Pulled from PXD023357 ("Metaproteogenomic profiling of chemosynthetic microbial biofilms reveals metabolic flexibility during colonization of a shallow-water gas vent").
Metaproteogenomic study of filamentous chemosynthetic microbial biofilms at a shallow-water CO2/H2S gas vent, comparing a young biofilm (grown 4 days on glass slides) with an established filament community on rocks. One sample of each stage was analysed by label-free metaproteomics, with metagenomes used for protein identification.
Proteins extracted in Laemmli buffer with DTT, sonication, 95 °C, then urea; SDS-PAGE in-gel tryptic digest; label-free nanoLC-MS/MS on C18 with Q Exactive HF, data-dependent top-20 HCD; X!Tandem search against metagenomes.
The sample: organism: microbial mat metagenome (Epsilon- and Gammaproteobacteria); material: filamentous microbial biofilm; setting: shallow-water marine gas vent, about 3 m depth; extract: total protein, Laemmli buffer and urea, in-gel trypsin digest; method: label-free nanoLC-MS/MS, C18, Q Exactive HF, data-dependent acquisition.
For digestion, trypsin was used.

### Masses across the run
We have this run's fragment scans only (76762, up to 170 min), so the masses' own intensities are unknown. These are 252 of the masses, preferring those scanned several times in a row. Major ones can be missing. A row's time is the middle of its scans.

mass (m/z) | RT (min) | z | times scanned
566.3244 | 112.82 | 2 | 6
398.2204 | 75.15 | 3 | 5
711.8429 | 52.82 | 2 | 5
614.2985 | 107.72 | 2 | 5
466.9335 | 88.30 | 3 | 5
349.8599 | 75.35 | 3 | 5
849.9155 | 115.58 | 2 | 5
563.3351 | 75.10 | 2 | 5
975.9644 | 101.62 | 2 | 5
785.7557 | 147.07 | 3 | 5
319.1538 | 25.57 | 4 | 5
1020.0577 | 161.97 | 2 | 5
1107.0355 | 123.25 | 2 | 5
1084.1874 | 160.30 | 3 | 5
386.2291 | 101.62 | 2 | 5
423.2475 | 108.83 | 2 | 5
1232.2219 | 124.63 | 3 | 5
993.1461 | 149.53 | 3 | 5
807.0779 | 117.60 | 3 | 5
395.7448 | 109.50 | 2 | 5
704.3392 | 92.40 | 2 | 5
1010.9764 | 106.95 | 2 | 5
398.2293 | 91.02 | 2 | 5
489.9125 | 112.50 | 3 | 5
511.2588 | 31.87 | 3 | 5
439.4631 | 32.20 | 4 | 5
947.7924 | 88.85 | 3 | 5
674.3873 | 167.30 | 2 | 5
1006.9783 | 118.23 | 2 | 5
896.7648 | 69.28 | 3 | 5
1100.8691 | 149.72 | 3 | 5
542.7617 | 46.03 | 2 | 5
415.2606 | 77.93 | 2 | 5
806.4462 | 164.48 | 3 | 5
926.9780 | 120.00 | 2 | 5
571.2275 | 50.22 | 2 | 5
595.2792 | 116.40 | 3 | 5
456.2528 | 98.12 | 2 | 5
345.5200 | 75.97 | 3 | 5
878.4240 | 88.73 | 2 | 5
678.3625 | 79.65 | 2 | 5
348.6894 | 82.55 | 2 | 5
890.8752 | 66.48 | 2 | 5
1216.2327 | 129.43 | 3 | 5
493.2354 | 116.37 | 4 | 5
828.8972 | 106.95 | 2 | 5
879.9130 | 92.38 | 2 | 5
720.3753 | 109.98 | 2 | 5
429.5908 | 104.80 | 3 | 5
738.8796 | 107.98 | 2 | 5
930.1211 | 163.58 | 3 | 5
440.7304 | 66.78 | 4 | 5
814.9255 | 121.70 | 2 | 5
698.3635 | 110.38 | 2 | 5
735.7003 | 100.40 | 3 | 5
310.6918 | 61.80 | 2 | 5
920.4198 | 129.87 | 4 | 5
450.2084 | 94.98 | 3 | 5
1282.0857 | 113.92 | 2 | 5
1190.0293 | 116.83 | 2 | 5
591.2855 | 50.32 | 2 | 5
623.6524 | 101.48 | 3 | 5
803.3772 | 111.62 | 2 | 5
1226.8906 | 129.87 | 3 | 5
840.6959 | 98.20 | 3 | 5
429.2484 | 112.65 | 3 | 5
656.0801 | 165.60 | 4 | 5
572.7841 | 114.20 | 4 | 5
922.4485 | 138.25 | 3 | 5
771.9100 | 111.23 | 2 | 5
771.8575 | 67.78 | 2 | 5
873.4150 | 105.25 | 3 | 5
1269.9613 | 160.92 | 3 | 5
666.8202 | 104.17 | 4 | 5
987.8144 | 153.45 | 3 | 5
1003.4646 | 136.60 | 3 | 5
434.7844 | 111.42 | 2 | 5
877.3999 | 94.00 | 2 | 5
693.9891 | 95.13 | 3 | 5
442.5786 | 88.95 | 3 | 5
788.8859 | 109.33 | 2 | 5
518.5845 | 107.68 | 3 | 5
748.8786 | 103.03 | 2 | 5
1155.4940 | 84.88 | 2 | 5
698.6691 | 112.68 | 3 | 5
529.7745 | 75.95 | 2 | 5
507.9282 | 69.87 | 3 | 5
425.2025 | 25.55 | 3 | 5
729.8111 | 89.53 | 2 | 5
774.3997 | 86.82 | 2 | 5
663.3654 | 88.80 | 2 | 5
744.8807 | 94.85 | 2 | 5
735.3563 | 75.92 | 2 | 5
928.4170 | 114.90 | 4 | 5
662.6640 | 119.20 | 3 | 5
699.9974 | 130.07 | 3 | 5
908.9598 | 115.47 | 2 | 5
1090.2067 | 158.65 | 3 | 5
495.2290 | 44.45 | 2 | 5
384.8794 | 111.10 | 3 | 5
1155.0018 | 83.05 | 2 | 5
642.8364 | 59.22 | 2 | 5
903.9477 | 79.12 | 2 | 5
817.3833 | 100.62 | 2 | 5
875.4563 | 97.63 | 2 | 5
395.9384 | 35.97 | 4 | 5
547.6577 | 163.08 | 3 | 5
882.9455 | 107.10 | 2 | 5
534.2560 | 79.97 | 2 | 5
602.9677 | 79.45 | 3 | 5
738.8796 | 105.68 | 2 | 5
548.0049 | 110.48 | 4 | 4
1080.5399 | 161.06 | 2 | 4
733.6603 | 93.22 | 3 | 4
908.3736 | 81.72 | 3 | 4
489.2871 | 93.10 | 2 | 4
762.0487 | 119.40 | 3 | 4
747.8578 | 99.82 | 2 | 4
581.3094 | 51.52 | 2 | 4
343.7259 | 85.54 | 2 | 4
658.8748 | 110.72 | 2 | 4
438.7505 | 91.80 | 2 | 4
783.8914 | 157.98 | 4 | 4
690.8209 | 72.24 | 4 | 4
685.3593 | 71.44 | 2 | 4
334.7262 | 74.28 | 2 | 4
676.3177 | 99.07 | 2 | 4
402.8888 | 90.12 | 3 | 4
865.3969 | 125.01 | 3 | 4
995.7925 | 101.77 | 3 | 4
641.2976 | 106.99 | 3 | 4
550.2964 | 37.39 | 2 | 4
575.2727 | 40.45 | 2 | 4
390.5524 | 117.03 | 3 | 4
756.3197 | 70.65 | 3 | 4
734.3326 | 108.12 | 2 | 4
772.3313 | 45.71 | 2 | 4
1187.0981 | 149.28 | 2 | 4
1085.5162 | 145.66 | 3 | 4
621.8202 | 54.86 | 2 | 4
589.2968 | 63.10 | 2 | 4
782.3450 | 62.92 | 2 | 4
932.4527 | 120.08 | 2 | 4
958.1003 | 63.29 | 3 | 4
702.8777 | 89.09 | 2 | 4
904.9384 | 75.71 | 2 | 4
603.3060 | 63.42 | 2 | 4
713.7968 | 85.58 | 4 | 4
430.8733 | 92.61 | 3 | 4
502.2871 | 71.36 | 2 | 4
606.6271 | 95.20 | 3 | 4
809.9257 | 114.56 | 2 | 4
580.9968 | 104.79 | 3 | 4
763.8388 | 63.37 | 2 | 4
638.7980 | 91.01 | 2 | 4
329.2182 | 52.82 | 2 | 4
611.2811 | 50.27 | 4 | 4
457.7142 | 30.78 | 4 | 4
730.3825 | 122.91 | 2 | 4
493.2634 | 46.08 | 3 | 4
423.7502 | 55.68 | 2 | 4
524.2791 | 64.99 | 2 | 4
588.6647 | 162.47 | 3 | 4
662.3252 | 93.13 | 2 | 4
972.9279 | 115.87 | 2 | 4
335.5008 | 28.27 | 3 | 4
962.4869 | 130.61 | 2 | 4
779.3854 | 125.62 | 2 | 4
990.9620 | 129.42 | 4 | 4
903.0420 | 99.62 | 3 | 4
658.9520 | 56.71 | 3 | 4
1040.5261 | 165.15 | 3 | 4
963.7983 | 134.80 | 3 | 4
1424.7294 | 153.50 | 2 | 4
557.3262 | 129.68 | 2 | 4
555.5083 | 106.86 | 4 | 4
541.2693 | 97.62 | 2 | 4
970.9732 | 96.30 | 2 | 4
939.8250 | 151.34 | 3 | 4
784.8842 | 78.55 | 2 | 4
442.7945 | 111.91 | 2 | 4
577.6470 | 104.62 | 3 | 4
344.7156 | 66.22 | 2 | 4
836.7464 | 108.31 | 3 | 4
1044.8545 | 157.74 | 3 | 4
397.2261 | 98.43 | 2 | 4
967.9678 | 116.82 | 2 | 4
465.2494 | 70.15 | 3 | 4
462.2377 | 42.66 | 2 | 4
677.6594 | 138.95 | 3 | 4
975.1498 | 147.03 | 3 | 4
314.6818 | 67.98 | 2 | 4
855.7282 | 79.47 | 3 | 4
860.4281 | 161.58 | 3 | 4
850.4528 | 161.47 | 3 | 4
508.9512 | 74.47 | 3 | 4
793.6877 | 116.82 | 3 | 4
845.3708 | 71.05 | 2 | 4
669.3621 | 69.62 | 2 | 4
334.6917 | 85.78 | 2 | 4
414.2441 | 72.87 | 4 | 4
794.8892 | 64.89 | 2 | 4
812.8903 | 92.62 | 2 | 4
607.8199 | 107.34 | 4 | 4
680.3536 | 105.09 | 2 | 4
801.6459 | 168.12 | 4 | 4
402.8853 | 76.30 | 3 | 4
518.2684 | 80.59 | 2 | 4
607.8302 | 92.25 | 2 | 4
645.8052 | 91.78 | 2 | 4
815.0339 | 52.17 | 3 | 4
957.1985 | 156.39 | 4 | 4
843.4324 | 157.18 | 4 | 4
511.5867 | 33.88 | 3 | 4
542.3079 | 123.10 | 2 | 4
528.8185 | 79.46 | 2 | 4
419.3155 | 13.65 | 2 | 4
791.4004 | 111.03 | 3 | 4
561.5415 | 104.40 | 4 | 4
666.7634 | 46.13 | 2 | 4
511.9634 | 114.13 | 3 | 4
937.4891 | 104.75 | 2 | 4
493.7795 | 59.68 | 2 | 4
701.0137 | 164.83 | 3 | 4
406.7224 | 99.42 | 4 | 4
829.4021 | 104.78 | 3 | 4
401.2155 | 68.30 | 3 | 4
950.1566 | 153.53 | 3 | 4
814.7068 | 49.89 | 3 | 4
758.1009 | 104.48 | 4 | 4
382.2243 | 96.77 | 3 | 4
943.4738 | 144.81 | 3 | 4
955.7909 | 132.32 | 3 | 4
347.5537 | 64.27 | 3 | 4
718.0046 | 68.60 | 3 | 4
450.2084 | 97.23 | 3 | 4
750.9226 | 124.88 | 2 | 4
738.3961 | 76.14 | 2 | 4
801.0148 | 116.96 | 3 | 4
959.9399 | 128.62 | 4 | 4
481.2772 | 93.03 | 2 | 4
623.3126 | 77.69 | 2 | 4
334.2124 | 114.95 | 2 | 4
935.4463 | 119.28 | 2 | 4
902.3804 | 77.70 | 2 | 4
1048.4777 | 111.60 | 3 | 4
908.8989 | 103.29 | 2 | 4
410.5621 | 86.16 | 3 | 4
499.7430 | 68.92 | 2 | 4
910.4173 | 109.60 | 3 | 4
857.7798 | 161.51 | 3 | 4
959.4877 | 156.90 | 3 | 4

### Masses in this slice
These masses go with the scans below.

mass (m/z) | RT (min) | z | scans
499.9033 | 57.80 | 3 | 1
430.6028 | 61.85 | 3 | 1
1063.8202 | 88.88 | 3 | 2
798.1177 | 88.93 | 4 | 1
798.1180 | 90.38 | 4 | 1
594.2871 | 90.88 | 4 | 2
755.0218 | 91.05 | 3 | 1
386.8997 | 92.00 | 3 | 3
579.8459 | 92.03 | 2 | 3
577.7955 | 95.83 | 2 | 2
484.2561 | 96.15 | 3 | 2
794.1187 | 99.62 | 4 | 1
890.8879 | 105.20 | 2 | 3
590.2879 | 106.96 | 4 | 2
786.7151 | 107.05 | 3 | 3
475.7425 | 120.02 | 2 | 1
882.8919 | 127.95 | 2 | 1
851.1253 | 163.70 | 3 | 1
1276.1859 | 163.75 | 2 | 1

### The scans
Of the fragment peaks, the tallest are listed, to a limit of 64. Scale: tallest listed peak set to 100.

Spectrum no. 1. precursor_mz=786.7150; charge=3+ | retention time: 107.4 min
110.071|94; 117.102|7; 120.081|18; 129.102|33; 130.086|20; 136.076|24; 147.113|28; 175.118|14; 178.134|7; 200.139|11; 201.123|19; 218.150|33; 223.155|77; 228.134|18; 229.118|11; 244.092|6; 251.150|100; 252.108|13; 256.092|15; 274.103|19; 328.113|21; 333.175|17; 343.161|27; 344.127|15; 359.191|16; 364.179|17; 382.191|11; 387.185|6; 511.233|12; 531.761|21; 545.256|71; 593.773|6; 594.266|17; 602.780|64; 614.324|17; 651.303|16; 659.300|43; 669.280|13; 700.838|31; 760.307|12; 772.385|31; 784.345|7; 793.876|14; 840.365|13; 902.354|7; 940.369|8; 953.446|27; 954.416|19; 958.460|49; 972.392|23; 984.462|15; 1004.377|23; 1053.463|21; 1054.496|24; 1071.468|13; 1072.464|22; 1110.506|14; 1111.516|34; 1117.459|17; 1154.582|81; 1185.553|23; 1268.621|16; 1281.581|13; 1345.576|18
Fragment matches: 147.113 y1 +K, 218.150 y2 +A, 333.175 y3 +D, 545.256 y5 +PD, 659.300 y6 +N, 772.385 y7 +I, 958.460 y8 +W, 1154.582 y10 +PV, 1268.621 y11 +N, 1054.496 y18²⁺, 251.150 b2 +HL, 382.191 b3 +M, 511.233 b4 +E, 953.446 b8, 602.780 b10²⁺ +HN, 651.303 b11²⁺ +P, 700.838 b12²⁺ +V, 793.876 b13²⁺ +W, 129.102 y1-H2O, 130.086 y1-NH3, 200.139 y2-H2O, 201.123 y2-NH3, 364.179 b3-H2O, 593.773 b10-H2O²⁺, 594.266 b10-NH3²⁺, 223.155 a2, 228.134 int IN, 252.108 int NH, 328.113 int PDD, 110.071 immonium H
Plausible peptides:
1. HLMEISQNHNPVWINPDDAK (0.99)

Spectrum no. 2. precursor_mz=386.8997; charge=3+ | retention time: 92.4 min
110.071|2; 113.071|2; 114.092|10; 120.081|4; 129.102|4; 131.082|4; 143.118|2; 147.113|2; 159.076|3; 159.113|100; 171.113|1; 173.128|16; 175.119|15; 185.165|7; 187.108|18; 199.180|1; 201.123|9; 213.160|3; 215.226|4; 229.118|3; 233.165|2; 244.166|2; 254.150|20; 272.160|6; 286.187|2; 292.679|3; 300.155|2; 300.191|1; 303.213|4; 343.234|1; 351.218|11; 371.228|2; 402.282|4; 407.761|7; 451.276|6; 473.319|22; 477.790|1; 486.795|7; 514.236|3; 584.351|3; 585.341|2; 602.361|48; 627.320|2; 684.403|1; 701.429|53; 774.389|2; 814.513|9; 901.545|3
Fragment matches: 175.119 y1 +R, 303.213 y2 +K, 402.282 y3 +V, 473.319 y4 +A, 602.361 y5 +E, 701.429 y6 +V, 351.218 y6²⁺, 814.513 y7 +I, 407.761 y7²⁺, 901.545 y8 +S, 451.276 y8²⁺, 486.795 y9²⁺ +A, 187.108 b2 +SV, 286.187 y2-NH3, 584.351 y5-H2O, 585.341 y5-NH3, 292.679 y5-H2O²⁺, 684.403 y6-NH3, 477.790 y9-H2O²⁺, 159.113 a2, 131.082 int AS-CO, 143.118 int VA-CO, 159.076 int AS, 171.113 int VA, 173.128 int SI-CO, 185.165 int IV-CO, 201.123 int SI, 213.160 int IV, 229.118 int VE, 254.150 int ASI-H2O, 272.160 int ASI, 300.155 int VEA, 300.191 int SIV, 371.228 int VASI
Plausible peptides:
1. SVASIVEAVKR (0.99)

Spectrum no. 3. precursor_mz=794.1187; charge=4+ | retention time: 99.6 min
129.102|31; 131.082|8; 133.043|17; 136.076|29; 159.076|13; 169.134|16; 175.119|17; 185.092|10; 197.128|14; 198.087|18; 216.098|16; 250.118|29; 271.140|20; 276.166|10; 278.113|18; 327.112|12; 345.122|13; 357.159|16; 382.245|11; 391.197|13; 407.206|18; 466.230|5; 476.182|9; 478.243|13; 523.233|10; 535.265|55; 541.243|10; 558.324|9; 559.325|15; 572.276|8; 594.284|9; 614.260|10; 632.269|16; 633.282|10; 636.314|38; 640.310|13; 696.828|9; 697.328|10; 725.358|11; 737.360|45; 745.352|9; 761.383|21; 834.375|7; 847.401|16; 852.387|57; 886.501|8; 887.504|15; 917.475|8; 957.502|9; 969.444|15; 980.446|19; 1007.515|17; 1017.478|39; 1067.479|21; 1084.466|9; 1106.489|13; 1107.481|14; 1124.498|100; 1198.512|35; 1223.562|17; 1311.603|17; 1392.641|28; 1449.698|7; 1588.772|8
Fragment matches: 175.119 y1 +R, 276.166 y2 +T, 407.206 y3 +M, 478.243 y4 +A, 535.265 y5 +G, 636.314 y6 +T, 737.360 y7 +T, 852.387 y8 +D, 980.446 y9 +Q, 1067.479 y10 +S, 1124.498 y11 +G, 1223.562 y12 +V, 159.076 b2 +AS, 216.098 b3 +G, 476.182 b5 +ME, 632.269 b7 +GV, 1392.641 b14, 696.828 b14²⁺, 745.352 b15²⁺ +P, 1588.772 b16 +V, 834.375 y8-H2O, 1106.489 y11-H2O, 1107.481 y11-NH3, 198.087 b3-H2O, 614.260 b7-H2O, 131.082 a2, 169.134 int PV-CO, 197.128 int PV, 357.159 int PVC[+57.0215], 382.245 int GVKP, 133.043 immonium C(cam), 136.076 immonium Y, 697.328 b14²⁺+i
Plausible peptides:
1. ASGMEGVKPGVYSEPVC[+57.0215]TTVGSQDTTGAMTR (0.99)

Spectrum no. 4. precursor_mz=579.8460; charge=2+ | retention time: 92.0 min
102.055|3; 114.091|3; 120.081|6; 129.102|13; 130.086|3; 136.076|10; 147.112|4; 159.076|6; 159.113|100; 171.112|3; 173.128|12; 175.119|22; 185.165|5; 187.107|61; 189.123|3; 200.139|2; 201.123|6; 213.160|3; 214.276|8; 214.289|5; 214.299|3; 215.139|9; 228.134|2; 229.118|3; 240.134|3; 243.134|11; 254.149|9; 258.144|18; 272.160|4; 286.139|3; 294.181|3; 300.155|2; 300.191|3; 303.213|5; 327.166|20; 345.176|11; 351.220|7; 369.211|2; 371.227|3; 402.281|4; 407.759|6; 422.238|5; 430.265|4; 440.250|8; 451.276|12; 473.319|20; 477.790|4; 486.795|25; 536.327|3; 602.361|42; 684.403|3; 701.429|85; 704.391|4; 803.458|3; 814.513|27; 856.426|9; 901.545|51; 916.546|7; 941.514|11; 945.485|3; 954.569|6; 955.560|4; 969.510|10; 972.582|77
The same neutral mass as scan 2, at another charge and at about the same time. Shared peaks include scan 2's y5, y6, y6²⁺, y7, y7²⁺, y8, y8²⁺ and y9²⁺.
Fragment matches: 175.119 y1 +R, 303.213 y2 +K, 402.281 y3 +V, 473.319 y4 +A, 602.361 y5 +E, 701.429 y6 +V, 351.220 y6²⁺, 814.513 y7 +I, 407.759 y7²⁺, 901.545 y8 +S, 451.276 y8²⁺, 972.582 y9 +A, 486.795 y9²⁺, 536.327 y10²⁺ +V, 187.107 b2 +SV, 258.144 b3 +A, 345.176 b4 +S, 684.403 y6-NH3, 954.569 y9-H2O, 955.560 y9-NH3, 477.790 y9-H2O²⁺, 240.134 b3-H2O, 327.166 b4-H2O, 440.250 b5-H2O, 159.113 a2, 159.076 int AS, 171.112 int VA, 173.128 int SI-CO, 185.165 int IV-CO, 201.123 int SI, 213.160 int IV, 229.118 int VE, 254.149 int ASI-H2O, 272.160 int ASI, 300.155 int VEA, 300.191 int SIV, 371.227 int VASI, 102.055 immonium E
Plausible peptides:
1. SVASIVEAVKR (0.99)

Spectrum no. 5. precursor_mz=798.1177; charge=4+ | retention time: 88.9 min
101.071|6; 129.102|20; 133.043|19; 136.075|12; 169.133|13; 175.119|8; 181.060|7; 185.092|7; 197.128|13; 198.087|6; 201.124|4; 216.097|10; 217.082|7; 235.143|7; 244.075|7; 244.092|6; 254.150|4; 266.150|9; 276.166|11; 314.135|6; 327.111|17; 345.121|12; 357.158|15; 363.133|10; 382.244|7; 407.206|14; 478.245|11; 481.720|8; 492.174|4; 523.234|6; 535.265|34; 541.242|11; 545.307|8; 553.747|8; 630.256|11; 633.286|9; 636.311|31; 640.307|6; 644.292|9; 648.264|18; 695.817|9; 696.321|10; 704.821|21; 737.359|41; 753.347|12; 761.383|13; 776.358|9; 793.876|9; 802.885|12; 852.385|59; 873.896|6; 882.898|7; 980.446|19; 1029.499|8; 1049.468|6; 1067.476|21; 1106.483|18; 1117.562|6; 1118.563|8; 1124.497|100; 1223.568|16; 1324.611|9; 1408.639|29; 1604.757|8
Relative to scan 3, the neutral mass is about 16.00 Da heavier. Recurring here: that scan's y5, y6, y7, y8, y9, y10, y11 and y12. Shifted by that mass, divided by the ion's charge: scan 3's b5 to 492.174, b7 to 648.264, b14 to 1408.639, b14²⁺ to 704.821, b15²⁺ to 753.347.
Fragment matches: 175.119 y1 +R, 276.166 y2 +T, 407.206 y3 +M, 478.245 y4 +A, 535.265 y5 +G, 636.311 y6 +T, 737.359 y7 +T, 852.385 y8 +D, 980.446 y9 +Q, 1067.476 y10 +S, 1124.497 y11 +G, 1223.568 y12 +V, 1324.611 y13 +T, 216.097 b3 +ASG, 363.133 b4 +M[+15.9949], 492.174 b5 +E, 648.264 b7 +GV, 776.358 b8 +K, 1029.499 b11 +PGV, 640.307 b13²⁺ +YS, 1408.639 b14 +E, 704.821 b14²⁺, 753.347 b15²⁺ +P, 1604.757 b16 +V, 802.885 b16²⁺, 882.898 b17²⁺ +C[+57.0215], 481.720 y9-H2O²⁺, 1049.468 y10-H2O, 1106.483 y11-H2O, 553.747 y11-H2O²⁺, 198.087 b3-H2O, 345.121 b4-H2O, 630.256 b7-H2O, 695.817 b14-H2O²⁺, 873.896 b17-H2O²⁺, 169.133 int PV-CO, 197.128 int PV, 201.124 int TV, 217.082 int SE, 244.092 int QD, 254.150 int PGV, 314.135 int SEP, 357.158 int PVC[+57.0215], 382.244 int GVKP, 633.286 int PGVYSE, 101.071 immonium Q, 133.043 immonium C(cam), 136.075 immonium Y, 696.321 b14-H2O²⁺+i
Plausible peptides:
1. ASGM[+15.9949]EGVKPGVYSEPVC[+57.0215]TTVGSQDTTGAMTR (0.99)

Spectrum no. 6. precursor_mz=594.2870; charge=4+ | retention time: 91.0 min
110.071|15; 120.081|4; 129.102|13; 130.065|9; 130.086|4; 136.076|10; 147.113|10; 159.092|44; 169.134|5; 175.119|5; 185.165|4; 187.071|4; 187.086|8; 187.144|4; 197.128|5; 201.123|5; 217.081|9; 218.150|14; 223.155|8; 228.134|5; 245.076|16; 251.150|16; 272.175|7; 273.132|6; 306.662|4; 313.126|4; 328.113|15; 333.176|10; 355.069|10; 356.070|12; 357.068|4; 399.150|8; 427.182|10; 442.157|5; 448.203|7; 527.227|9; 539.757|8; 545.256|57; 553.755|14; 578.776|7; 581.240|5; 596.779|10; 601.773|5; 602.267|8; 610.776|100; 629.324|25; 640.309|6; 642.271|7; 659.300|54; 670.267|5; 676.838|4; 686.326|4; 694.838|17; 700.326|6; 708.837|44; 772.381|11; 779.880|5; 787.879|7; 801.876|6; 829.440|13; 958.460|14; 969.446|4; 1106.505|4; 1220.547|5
Compared with scan 1, the neutral mass is about 16.00 Da heavier. Shared peaks include scan 1's b2, y1, y2, y3, y5, y6, y7 and y8. Shifted by that mass, divided by the ion's charge: scan 1's b4 to 527.227, b8 to 969.446, b10²⁺ to 610.776, b12²⁺ to 708.837, b13²⁺ to 801.876.
Fragment matches: 147.113 y1 +K, 218.150 y2 +A, 333.176 y3 +D, 448.203 y4 +D, 545.256 y5 +P, 273.132 y5²⁺, 659.300 y6 +N, 772.381 y7 +I, 958.460 y8 +W, 251.150 b2 +HL, 527.227 b4 +M[+15.9949]E, 640.309 b5 +I, 969.446 b8 +SQN, 1106.505 b9 +H, 553.755 b9²⁺, 1220.547 b10 +N, 610.776 b10²⁺, 708.837 b12²⁺ +PV, 801.876 b13²⁺ +W, 129.102 y1-H2O, 130.086 y1-NH3, 201.123 y2-NH3, 642.271 y6-NH3, 694.838 y12-NH3²⁺, 601.773 b10-H2O²⁺, 602.267 b10-NH3²⁺, 700.326 b12-NH3²⁺, 223.155 a2, 169.134 int PV-CO, 187.071 int DA, 197.128 int PV, 228.134 int IN, 328.113 int PDD, 399.150 int PDDA, 442.157 int NPDD, 110.071 immonium H, 159.092 immonium W
Plausible peptides:
1. HLM[+15.9949]EISQNHNPVWINPDDAK (0.99)

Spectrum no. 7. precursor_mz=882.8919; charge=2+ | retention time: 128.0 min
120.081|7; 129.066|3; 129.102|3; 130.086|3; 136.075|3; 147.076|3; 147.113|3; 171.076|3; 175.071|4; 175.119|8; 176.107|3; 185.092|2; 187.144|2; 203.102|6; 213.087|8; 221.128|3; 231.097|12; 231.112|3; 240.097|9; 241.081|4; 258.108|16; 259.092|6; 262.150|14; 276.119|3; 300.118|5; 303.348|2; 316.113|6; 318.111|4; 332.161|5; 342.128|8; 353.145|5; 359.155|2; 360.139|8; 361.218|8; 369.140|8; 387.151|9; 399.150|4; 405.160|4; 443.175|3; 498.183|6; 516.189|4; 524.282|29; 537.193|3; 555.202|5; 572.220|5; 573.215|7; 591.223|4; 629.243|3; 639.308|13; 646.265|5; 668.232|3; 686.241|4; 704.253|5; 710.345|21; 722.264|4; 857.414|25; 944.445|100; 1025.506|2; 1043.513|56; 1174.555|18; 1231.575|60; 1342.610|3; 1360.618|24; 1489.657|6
Fragment matches: 175.119 y1 +R, 262.150 y2 +S, 361.218 y3 +V, 524.282 y4 +Y, 639.308 y5 +D, 710.345 y6 +A, 857.414 y7 +F, 944.445 y8 +S, 1043.513 y9 +V, 1174.555 y10 +M, 1231.575 y11 +G, 1360.618 y12 +E, 1489.657 y13 +E, 175.071 b2 +SS, 276.119 b3 +T, 405.160 b4 +E, 591.223 b6 +EG, 722.264 b7 +M, 1025.506 y9-H2O, 1342.610 y12-H2O, 258.108 b3-H2O, 387.151 b4-H2O, 516.189 b5-H2O, 573.215 b6-H2O, 704.253 b7-H2O, 147.076 a2, 203.102 int TE-CO, 213.087 int TE-H2O, 231.097 int TE, 241.081 int EE-H2O, 259.092 int EE, 316.113 int EEG, 318.111 int EGM, 342.128 int TEE-H2O, 360.139 int TEE, 120.081 immonium F, 136.075 immonium Y
Plausible peptides:
1. SSTEEGMVSFADYVSR (0.99)

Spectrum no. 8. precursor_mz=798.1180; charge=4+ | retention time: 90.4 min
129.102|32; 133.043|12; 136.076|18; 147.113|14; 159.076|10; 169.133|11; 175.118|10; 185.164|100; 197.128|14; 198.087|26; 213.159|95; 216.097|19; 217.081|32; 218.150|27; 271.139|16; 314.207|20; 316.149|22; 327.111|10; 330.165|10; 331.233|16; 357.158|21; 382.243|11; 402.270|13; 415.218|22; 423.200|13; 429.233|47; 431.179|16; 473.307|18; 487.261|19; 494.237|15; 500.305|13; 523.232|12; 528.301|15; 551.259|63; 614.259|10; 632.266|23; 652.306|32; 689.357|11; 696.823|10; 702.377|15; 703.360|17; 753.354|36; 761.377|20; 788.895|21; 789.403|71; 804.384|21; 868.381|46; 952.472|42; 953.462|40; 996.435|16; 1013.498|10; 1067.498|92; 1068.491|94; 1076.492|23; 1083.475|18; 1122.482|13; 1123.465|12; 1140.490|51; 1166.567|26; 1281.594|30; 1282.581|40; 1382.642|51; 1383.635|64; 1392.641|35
Against scan 3, the neutral mass is about 16.00 Da heavier. Recurring here: scan 3's b2, b3, b7, b14, b14²⁺ and y1. Moved by the same mass: scan 3's y3 to 423.200, y4 to 494.237, y5 to 551.259, y6 to 652.306, y7 to 753.354.
Fragment matches: 175.118 y1 +R, 423.200 y3 +M[+15.9949]T, 494.237 y4 +A, 551.259 y5 +G, 652.306 y6 +T, 753.354 y7 +T, 868.381 y8 +D, 996.435 y9 +Q, 1083.475 y10 +S, 1140.490 y11 +G, 159.076 b2 +AS, 216.097 b3 +G, 632.266 b7, 1013.498 b11, 1392.641 b14 +YSE, 696.823 b14²⁺, 487.261 y5-CH4SO, 689.357 y7-CH4SO, 804.384 y8-CH4SO, 1076.492 y11-CH4SO, 1122.482 y11-H2O, 1123.465 y11-NH3, 198.087 b3-H2O, 614.259 b7-H2O, 357.158 int PVC[+57.0215], 382.243 int GVKP, 133.043 immonium C(cam), 136.076 immonium Y
Plausible peptides:
1. ASGMEGVKPGVYSEPVC[+57.0215]TTVGSQDTTGAM[+15.9949]TR (0.99)

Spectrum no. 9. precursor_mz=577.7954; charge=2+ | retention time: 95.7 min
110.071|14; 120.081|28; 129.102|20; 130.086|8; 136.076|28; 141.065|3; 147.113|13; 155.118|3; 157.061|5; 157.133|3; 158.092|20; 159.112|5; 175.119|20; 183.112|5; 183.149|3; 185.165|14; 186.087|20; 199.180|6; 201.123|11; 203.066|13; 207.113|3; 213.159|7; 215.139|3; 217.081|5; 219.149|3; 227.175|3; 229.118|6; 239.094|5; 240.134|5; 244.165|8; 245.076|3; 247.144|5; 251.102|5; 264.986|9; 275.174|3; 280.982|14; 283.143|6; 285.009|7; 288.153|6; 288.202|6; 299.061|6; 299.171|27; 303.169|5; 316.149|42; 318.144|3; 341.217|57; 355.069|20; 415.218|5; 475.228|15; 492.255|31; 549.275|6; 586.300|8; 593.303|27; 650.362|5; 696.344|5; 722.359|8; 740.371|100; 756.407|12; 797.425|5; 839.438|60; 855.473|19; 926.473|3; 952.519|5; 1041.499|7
Fragment matches: 175.119 y1 +R, 492.255 y4 +PGY, 593.303 y5 +T, 740.371 y6 +F, 839.438 y7 +V, 952.519 y8 +I, 203.066 b2 +SD, 316.149 b3 +I, 415.218 b4 +V, 158.092 y1-NH3, 475.228 y4-NH3, 722.359 y6-H2O, 288.153 a3, 185.165 int IV-CO, 201.123 int DI-CO, 213.159 int IV, 219.149 int VF-CO, 229.118 int DI, 247.144 int VF, 318.144 int PGY, 120.081 immonium F, 136.076 immonium Y
Plausible peptides:
1. SDIVFTPGYR (0.99)

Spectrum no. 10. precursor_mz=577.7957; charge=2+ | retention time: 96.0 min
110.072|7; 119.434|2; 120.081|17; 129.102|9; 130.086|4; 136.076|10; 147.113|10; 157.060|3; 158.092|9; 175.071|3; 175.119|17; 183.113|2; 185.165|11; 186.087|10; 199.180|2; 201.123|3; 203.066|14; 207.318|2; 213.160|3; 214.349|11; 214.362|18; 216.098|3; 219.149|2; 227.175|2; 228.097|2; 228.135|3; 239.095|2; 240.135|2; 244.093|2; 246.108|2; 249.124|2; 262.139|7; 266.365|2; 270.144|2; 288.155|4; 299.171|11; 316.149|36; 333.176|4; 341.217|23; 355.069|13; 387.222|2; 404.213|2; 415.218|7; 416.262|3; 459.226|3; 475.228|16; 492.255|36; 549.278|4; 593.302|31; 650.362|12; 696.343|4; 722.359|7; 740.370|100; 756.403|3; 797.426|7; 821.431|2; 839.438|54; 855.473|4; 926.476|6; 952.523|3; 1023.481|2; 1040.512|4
The same precursor as scan 9 and at about the same time. Shared peaks include scan 9's b3, b4, y1, y4, y5, y6, y7 and y8.
Fragment matches: 175.119 y1 +R, 492.255 y4 +PGY, 593.302 y5 +T, 740.370 y6 +F, 839.438 y7 +V, 952.523 y8 +I, 203.066 b2 +SD, 316.149 b3 +I, 415.218 b4 +V, 158.092 y1-NH3, 475.228 y4-NH3, 722.359 y6-H2O, 821.431 y7-H2O, 175.071 a2, 288.155 a3, 387.222 a4, 185.165 int IV-CO, 213.160 int IV, 249.124 int FT, 120.081 immonium F, 136.076 immonium Y
Plausible peptides:
1. SDIVFTPGYR (0.99)

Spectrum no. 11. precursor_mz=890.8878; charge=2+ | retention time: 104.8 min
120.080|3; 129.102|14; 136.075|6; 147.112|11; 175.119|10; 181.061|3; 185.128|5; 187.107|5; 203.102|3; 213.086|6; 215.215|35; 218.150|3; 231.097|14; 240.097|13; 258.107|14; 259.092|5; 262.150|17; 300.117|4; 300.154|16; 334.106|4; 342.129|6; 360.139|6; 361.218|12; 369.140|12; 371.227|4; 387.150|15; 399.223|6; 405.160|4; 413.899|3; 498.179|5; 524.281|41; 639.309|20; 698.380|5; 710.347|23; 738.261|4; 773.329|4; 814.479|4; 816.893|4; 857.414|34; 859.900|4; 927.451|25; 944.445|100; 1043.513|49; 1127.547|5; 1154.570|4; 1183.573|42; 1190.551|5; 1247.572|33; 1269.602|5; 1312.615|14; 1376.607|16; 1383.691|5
Against scan 7, this peptide measures about 15.99 Da heavier. Recurring here: that scan's y2, y3, y4, y5, y6, y7, y8 and y9. Moved by the same mass: scan 7's b7 to 738.261, y10 to 1190.551, y11 to 1247.572, y12 to 1376.607.
Fragment matches: 175.119 y1 +R, 262.150 y2 +S, 361.218 y3 +V, 524.281 y4 +Y, 639.309 y5 +D, 710.347 y6 +A, 857.414 y7 +F, 944.445 y8 +S, 1043.513 y9 +V, 1190.551 y10 +M[+15.9949], 1247.572 y11 +G, 1376.607 y12 +E, 405.160 b4, 738.261 b7 +EGM[+15.9949], 1183.573 y11-CH4SO, 1312.615 y12-CH4SO, 258.107 b3-H2O, 387.150 b4-H2O, 773.329 b8-CH4SO, 187.107 int VS, 203.102 int TE-CO, 213.086 int TE-H2O, 231.097 int TE, 259.092 int EE, 334.106 int EGM[+15.9949], 342.129 int TEE-H2O, 360.139 int TEE, 120.080 immonium F, 136.075 immonium Y
Plausible peptides:
1. SSTEEGM[+15.9949]VSFADYVSR (0.99)

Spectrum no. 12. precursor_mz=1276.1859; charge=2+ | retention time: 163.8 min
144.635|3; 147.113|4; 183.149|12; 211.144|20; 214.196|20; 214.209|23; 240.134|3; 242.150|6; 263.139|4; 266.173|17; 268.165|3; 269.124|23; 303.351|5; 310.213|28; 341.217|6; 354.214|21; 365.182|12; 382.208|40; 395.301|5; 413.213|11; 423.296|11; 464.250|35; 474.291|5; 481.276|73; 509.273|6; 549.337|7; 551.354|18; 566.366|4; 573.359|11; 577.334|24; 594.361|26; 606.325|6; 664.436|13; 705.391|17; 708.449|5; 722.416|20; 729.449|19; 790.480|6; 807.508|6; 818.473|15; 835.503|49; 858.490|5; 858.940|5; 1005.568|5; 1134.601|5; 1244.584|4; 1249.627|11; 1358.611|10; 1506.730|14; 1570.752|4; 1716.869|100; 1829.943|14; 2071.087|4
Fragment matches: 147.113 y1 +K, 474.291 y4 +DLV, 573.359 y5 +V, 729.449 y7 +GV, 858.490 y8 +E, 1005.568 y9 +F, 1249.627 y11 +EN[+0.9840], 1506.730 y14 +GAE, 1716.869 y16 +PI, 858.940 y16²⁺, 1829.943 y17 +L, 2071.087 y19 +IQ, 269.124 b3 +GNP, 382.208 b4 +L, 481.276 b5 +V, 594.361 b6 +I, 722.416 b7 +Q, 835.503 b8 +L, 365.182 b4-NH3, 464.250 b5-NH3, 577.334 b6-NH3, 705.391 b7-NH3, 818.473 b8-NH3, 354.214 a4, 566.366 a6, 807.508 a8, 183.149 int PL-CO, 211.144 int PL, 242.150 int IQ, 268.165 int PIG, 310.213 int PLV, 341.217 int VIQ, 423.296 int PLVI, 551.354 int PLVIQ, 664.436 int PLVIQL
Plausible peptides:
1. GNPLVIQLPIGAEEN[+0.9840]FEGVVDLVK (0.95)

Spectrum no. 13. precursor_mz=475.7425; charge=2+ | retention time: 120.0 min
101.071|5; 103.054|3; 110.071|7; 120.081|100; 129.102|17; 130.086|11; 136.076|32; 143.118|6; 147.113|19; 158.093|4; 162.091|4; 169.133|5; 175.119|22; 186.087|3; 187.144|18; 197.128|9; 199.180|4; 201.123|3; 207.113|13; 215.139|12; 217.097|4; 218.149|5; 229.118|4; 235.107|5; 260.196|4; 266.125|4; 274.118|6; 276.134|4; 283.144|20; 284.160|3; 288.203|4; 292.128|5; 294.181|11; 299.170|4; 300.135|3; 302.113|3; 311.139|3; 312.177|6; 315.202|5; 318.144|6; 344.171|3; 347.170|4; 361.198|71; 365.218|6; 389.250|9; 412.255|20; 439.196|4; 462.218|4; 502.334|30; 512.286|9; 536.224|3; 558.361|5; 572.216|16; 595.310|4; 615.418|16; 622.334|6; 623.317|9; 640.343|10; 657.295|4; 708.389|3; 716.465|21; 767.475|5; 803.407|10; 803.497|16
Fragment matches: 147.113 y1 +K, 294.181 y2 +F, 365.218 y3 +A, 512.286 y4 +F, 640.343 y5 +Q, 803.407 y6 +Y, 311.139 b2 +FY, 439.196 b3 +Q, 129.102 y1-H2O, 130.086 y1-NH3, 623.317 y5-NH3, 283.144 a2, 347.170 int QFA, 101.071 immonium Q, 120.081 immonium F, 136.076 immonium Y
Plausible peptides:
1. FYQFAFK (0.99)

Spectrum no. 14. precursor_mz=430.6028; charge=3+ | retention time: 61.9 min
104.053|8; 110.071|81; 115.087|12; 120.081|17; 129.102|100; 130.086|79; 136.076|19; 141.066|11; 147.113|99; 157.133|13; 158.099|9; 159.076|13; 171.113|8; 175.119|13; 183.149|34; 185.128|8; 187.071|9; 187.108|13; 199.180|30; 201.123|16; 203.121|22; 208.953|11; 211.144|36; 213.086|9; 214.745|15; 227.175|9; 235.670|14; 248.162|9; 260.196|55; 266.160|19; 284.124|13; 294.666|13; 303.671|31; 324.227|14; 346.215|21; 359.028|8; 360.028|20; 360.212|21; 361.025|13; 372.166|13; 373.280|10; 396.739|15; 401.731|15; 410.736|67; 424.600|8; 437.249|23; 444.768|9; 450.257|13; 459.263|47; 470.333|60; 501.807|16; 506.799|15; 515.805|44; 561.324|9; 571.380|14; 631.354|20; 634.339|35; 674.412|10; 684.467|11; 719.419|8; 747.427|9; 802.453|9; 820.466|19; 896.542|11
Fragment matches: 147.113 y1 +K, 260.196 y2 +L, 373.280 y3 +L, 470.333 y4 +P, 235.670 y4²⁺, 571.380 y5 +T, 684.467 y6 +L, 896.542 y8 +PD, 266.160 b2 +HK, 303.671 b5²⁺ +KPD, 719.419 b6 +L, 360.212 b6²⁺, 820.466 b7 +T, 410.736 b7²⁺, 459.263 b8²⁺ +P, 515.805 b9²⁺ +L, 129.102 y1-H2O, 130.086 y1-NH3, 294.666 b5-H2O²⁺, 802.453 b7-H2O, 401.731 b7-H2O²⁺, 450.257 b8-H2O²⁺, 506.799 b9-H2O²⁺, 424.600 precursor-H2O³⁺, 183.149 int PL-CO, 199.180 int LL-CO, 211.144 int PL, 213.086 int PD, 227.175 int LL, 324.227 int PLL, 110.071 immonium H
Plausible peptides:
1. HKKPDLTPLLK (0.50)
2. HKKPDLTPLIK (0.50)
The I/L forms fit the peaks equally well.

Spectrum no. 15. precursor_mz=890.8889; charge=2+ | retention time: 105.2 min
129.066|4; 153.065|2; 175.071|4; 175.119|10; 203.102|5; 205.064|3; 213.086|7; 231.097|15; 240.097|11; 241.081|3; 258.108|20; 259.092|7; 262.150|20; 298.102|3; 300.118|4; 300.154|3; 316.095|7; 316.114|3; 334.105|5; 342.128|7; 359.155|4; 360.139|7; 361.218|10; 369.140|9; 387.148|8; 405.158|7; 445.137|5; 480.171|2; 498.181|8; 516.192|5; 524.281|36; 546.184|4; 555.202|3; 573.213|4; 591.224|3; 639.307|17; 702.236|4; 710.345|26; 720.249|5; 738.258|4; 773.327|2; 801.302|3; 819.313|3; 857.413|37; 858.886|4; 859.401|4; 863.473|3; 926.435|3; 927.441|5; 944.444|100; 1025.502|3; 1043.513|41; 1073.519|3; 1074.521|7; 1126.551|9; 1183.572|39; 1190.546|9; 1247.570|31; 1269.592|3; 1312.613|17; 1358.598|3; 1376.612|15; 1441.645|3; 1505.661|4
The same precursor as scan 11 and at about the same time. The peaks in common include scan 11's y5, y6, y7, y8, y9, y10, y11 and y12.
Fragment matches: 175.119 y1 +R, 262.150 y2 +S, 361.218 y3 +V, 524.281 y4 +Y, 639.307 y5 +D, 710.345 y6 +A, 857.413 y7 +F, 944.444 y8 +S, 1043.513 y9 +V, 1190.546 y10 +M[+15.9949], 1247.570 y11 +G, 1376.612 y12 +E, 1505.661 y13 +E, 175.071 b2 +SS, 405.158 b4 +TE, 591.224 b6 +EG, 738.258 b7 +M[+15.9949], 926.435 y8-H2O, 1025.502 y9-H2O, 1126.551 y10-CH4SO, 1183.572 y11-CH4SO, 1312.613 y12-CH4SO, 1358.598 y12-H2O, 258.108 b3-H2O, 387.148 b4-H2O, 516.192 b5-H2O, 573.213 b6-H2O, 720.249 b7-H2O, 773.327 b8-CH4SO, 819.313 b8-H2O, 858.886 precursor-CH4SO²⁺, 203.102 int TE-CO, 205.064 int GM[+15.9949], 213.086 int TE-H2O, 231.097 int TE, 241.081 int EE-H2O, 259.092 int EE, 298.102 int EEG-H2O, 316.095 int EGM[+15.9949]-H2O, 316.114 int EEG, 334.105 int EGM[+15.9949], 342.128 int TEE-H2O, 360.139 int TEE
Plausible peptides:
1. SSTEEGM[+15.9949]VSFADYVSR (0.99)

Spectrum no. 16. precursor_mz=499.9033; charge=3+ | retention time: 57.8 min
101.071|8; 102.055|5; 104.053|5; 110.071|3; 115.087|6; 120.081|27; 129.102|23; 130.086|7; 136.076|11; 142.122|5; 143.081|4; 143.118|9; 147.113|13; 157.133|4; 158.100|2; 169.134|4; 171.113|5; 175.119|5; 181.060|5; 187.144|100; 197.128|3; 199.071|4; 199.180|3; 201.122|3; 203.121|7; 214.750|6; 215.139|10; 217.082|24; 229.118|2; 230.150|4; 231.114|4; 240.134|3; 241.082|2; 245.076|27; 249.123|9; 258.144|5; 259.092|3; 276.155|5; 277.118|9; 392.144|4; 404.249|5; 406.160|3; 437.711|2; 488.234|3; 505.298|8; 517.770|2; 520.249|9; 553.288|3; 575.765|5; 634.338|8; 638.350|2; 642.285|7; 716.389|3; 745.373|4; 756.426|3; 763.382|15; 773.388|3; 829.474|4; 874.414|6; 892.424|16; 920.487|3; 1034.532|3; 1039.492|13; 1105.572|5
Fragment matches: 147.113 y1 +K, 276.155 y2 +E, 404.249 y3 +K, 505.298 y4 +T, 634.338 y5 +E, 763.382 y6 +E, 892.424 y7 +E, 1039.492 y8 +F, 520.249 y8²⁺, 642.285 y10²⁺ +DE, 215.139 b2 +TI, 129.102 y1-H2O, 130.086 y1-NH3, 258.144 y2-H2O, 745.373 y6-H2O, 874.414 y7-H2O, 437.711 y7-H2O²⁺, 575.765 y9-H2O²⁺, 197.128 b2-H2O, 187.144 a2, 201.122 int ID-CO, 217.082 int DE-CO, 229.118 int ID, 230.150 int TK, 241.082 int EE-H2O, 245.076 int DE, 249.123 int EF-CO, 259.092 int EE, 277.118 int EF, 392.144 int DEF, 406.160 int EFE, 488.234 int EETK, 102.055 immonium E, 120.081 immonium F
Plausible peptides:
1. TIDEFEEETKEK (0.99)

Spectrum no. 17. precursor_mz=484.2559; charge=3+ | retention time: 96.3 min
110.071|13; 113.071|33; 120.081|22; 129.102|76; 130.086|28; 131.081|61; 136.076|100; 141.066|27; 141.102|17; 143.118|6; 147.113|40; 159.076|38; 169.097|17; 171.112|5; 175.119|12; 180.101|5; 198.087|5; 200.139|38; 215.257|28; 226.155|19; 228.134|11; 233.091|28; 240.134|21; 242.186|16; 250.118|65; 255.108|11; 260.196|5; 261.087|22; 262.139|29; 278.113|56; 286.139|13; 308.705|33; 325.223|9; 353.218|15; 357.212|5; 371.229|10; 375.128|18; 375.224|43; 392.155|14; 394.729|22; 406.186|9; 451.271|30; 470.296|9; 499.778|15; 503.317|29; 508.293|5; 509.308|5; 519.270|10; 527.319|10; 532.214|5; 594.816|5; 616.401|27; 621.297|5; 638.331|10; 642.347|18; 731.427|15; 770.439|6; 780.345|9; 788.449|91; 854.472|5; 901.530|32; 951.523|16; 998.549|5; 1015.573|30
Fragment matches: 147.113 y1 +K, 262.139 y2 +D, 375.224 y3 +L, 503.317 y4 +K, 616.401 y5 +L, 308.705 y5²⁺, 731.427 y6 +D, 788.449 y7 +G, 394.729 y7²⁺, 901.530 y8 +L, 451.271 y8²⁺, 1015.573 y9 +N, 508.293 y9²⁺, 159.076 b2 +GT, 129.102 y1-H2O, 130.086 y1-NH3, 357.212 y3-H2O, 770.439 y7-H2O, 998.549 y9-NH3, 499.778 y9-NH3²⁺, 638.331 y11-NH3²⁺, 141.066 b2-H2O, 255.108 b3-H2O, 532.214 b5-H2O, 131.081 a2, 143.118 int LG-CO, 171.112 int LG, 200.139 int NL-CO, 228.134 int NL, 242.186 int LK, 250.118 int NY-CO, 278.113 int NY, 286.139 int LGD, 392.155 int NYN, 470.296 int DLKL, 136.076 immonium Y
Plausible peptides:
1. GTNYNLGDLKLDK (0.99)

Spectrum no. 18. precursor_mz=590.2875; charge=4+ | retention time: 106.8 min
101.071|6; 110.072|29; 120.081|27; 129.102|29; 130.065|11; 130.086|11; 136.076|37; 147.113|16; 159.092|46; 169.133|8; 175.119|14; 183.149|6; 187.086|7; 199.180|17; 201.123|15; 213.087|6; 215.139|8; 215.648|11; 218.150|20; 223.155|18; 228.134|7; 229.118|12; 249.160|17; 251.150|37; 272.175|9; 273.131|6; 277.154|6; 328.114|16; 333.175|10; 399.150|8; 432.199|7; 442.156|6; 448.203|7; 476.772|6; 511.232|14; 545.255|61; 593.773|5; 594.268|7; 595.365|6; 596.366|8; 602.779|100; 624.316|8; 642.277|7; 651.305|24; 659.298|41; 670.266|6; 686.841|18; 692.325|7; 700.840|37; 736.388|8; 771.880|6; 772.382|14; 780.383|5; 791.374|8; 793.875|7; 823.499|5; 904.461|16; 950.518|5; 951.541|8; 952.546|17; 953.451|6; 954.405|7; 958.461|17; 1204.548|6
The same neutral mass as scan 1, at another charge. Shared peaks include scan 1's b13²⁺, y1, y2, y3, y5, y6, y7 and y8.
Fragment matches: 147.113 y1 +K, 218.150 y2 +A, 333.175 y3 +D, 448.203 y4 +D, 545.255 y5 +P, 273.131 y5²⁺, 659.298 y6 +N, 772.382 y7 +I, 958.461 y8 +W, 251.150 b2 +HL, 511.232 b4 +ME, 624.316 b5 +I, 953.451 b8 +SQN, 1204.548 b10 +HN, 602.779 b10²⁺, 651.305 b11²⁺ +P, 700.840 b12²⁺ +V, 793.875 b13²⁺ +W, 129.102 y1-H2O, 130.086 y1-NH3, 201.123 y2-NH3, 642.277 y6-NH3, 593.773 b10-H2O²⁺, 594.268 b10-NH3²⁺, 692.325 b12-NH3²⁺, 223.155 a2, 213.087 int PD, 228.134 int IN, 328.114 int PDD, 399.150 int PDDA, 442.156 int NPDD, 101.071 immonium Q, 110.072 immonium H, 159.092 immonium W
Plausible peptides:
1. HLMEISQNHNPVWINPDDAK (0.99)

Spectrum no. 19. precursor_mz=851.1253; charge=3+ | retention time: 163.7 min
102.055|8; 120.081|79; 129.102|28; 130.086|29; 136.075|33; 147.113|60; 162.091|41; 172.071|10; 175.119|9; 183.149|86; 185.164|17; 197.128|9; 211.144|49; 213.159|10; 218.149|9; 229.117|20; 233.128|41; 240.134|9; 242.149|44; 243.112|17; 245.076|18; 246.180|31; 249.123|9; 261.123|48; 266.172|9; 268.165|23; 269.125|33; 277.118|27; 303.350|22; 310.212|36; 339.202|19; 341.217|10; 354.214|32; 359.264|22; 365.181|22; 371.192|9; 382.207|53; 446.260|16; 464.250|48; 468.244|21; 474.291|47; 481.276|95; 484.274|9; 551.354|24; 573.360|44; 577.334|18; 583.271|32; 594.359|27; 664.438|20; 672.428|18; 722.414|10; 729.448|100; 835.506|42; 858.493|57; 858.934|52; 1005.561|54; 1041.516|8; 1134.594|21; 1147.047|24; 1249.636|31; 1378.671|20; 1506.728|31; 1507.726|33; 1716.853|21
Same neutral mass as scan 12, at another charge and at about the same time. Recurring here: scan 12's y5, y7, y8, y9, y11, y14, y16 and y16²⁺.
Fragment matches: 147.113 y1 +K, 246.180 y2 +V, 359.264 y3 +L, 474.291 y4 +D, 573.360 y5 +V, 672.428 y6 +V, 729.448 y7 +G, 858.493 y8 +E, 1005.561 y9 +F, 1249.636 y11 +EN[+0.9840], 1378.671 y12 +E, 1506.728 y14 +GA, 1716.853 y16 +PI, 858.934 y16²⁺, 172.071 b2 +GN, 269.125 b3 +P, 382.207 b4 +L, 481.276 b5 +V, 594.359 b6 +I, 722.414 b7 +Q, 835.506 b8 +L, 129.102 y1-H2O, 130.086 y1-NH3, 365.181 b4-NH3, 464.250 b5-NH3, 577.334 b6-NH3, 354.214 a4, 183.149 int PL-CO, 185.164 int LV-CO, 211.144 int PL, 213.159 int LV, 229.117 int DL, 242.149 int IQ, 245.076 int EN[+0.9840], 249.123 int FE-CO, 268.165 int PIG, 277.118 int FE, 310.212 int PLV, 339.202 int QLP, 341.217 int VIQ, 371.192 int IGAE, 468.244 int PIGAE, 551.354 int PLVIQ, 664.438 int PLVIQL, 102.055 immonium E, 120.081 immonium F, 1507.726 y14+i
Plausible peptides:
1. GNPLVIQLPIGAEEN[+0.9840]FEGVVDLVK (0.95)

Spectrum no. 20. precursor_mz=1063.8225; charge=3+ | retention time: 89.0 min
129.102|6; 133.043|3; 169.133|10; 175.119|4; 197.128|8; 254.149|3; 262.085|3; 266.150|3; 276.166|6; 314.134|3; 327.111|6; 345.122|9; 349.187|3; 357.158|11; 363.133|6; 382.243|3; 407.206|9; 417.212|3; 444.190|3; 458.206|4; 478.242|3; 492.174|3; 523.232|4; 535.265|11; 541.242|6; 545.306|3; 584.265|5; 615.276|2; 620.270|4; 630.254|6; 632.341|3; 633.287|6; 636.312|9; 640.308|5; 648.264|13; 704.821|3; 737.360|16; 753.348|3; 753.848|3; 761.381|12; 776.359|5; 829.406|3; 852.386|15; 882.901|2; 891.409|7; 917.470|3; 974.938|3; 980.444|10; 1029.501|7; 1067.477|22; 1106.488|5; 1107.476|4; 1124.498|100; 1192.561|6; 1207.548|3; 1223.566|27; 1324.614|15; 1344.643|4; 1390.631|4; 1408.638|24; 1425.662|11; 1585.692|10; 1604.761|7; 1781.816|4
The same neutral mass as scan 5, at another charge and at about the same time. Recurring here: scan 5's y6, y7, y8, y9, y10, y11, y12 and y13.
Fragment matches: 175.119 y1 +R, 276.166 y2 +T, 407.206 y3 +M, 478.242 y4 +A, 535.265 y5 +G, 636.312 y6 +T, 737.360 y7 +T, 852.386 y8 +D, 980.444 y9 +Q, 1067.477 y10 +S, 1124.498 y11 +G, 1223.566 y12 +V, 1324.614 y13 +T, 1425.662 y14 +T, 1585.692 y15 +C[+57.0215], 1781.816 y17 +PV, 891.409 y17²⁺, 1207.548 y23²⁺, 363.133 b4, 492.174 b5 +E, 648.264 b7 +GV, 776.359 b8 +K, 1029.501 b11 +PGV, 1192.561 b12 +Y, 640.308 b13²⁺ +S, 1408.638 b14 +E, 704.821 b14²⁺, 753.348 b15²⁺ +P, 1604.761 b16 +V, 882.901 b17²⁺ +C[+57.0215], 1106.488 y11-H2O, 1107.476 y11-NH3, 345.122 b4-H2O, 584.265 b7-CH4SO, 630.254 b7-H2O, 1344.643 b14-CH4SO, 1390.631 b14-H2O, 974.938 b19-H2O²⁺, 620.270 a7, 169.133 int PV-CO, 197.128 int PV, 254.149 int PGV, 262.085 int C[+57.0215]T, 314.134 int SEP, 357.158 int PVC[+57.0215], 382.243 int GVKP, 417.212 int PGVY, 458.206 int PVC[+57.0215]T, 633.287 int PGVYSE, 133.043 immonium C(cam), 753.848 b15²⁺+i
Plausible peptides:
1. ASGM[+15.9949]EGVKPGVYSEPVC[+57.0215]TTVGSQDTTGAMTR (0.99)

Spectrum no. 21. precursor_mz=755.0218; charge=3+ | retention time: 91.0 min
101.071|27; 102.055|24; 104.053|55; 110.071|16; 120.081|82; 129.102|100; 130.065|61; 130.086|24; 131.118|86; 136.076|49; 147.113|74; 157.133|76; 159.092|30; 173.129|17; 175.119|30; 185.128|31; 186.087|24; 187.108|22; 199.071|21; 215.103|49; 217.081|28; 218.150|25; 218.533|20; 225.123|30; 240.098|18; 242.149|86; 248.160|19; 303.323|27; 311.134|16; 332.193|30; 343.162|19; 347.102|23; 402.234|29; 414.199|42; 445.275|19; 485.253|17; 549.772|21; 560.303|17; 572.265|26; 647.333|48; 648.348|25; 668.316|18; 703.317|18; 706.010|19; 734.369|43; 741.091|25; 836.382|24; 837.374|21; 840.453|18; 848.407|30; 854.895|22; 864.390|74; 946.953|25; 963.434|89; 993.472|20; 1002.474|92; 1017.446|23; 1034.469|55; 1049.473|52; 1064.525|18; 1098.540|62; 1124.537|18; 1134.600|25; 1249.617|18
Fragment matches: 147.113 y1 +K, 218.150 y2 +A, 332.193 y3 +N, 445.275 y4 +L, 560.303 y5 +D, 647.333 y6 +S, 734.369 y7 +S, 848.407 y8 +N, 963.434 y9 +D, 1034.469 y10 +A, 185.128 b2 +IA, 414.199 b4 +ND, 840.453 b8, 485.253 b9²⁺ +E, 1098.540 b10 +E, 549.772 b10²⁺, 129.102 y1-H2O, 130.086 y1-NH3, 1017.446 y10-NH3, 157.133 a2, 343.162 int NDL, 102.055 immonium E, 104.053 immonium M
Plausible peptides:
1. IANDLKNAEEMADNSSDLNAK (0.99)

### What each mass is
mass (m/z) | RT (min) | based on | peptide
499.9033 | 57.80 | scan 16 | TIDEFEEETKEK
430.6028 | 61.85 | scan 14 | HKKPDLTPLLK (I or L uncertain)
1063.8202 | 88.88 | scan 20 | ASGM[+15.9949]EGVKPGVYSEPVC[+57.0215]TTVGSQDTTGAMTR
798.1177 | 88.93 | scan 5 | ASGM[+15.9949]EGVKPGVYSEPVC[+57.0215]TTVGSQDTTGAMTR
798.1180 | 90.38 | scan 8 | ASGMEGVKPGVYSEPVC[+57.0215]TTVGSQDTTGAM[+15.9949]TR
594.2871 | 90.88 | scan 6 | HLM[+15.9949]EISQNHNPVWINPDDAK
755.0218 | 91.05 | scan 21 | IANDLKNAEEMADNSSDLNAK
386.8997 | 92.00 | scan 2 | SVASIVEAVKR
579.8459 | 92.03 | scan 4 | SVASIVEAVKR
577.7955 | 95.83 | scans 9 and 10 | SDIVFTPGYR
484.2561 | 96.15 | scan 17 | GTNYNLGDLKLDK
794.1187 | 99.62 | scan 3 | ASGMEGVKPGVYSEPVC[+57.0215]TTVGSQDTTGAMTR
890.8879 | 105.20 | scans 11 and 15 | SSTEEGM[+15.9949]VSFADYVSR
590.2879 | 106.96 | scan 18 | HLMEISQNHNPVWINPDDAK
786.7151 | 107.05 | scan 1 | HLMEISQNHNPVWINPDDAK
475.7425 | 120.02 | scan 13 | FYQFAFK
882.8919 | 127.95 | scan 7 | SSTEEGMVSFADYVSR
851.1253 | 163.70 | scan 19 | GNPLVIQLPIGAEEN[+0.9840]FEGVVDLVK
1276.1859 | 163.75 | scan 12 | GNPLVIQLPIGAEEN[+0.9840]FEGVVDLVK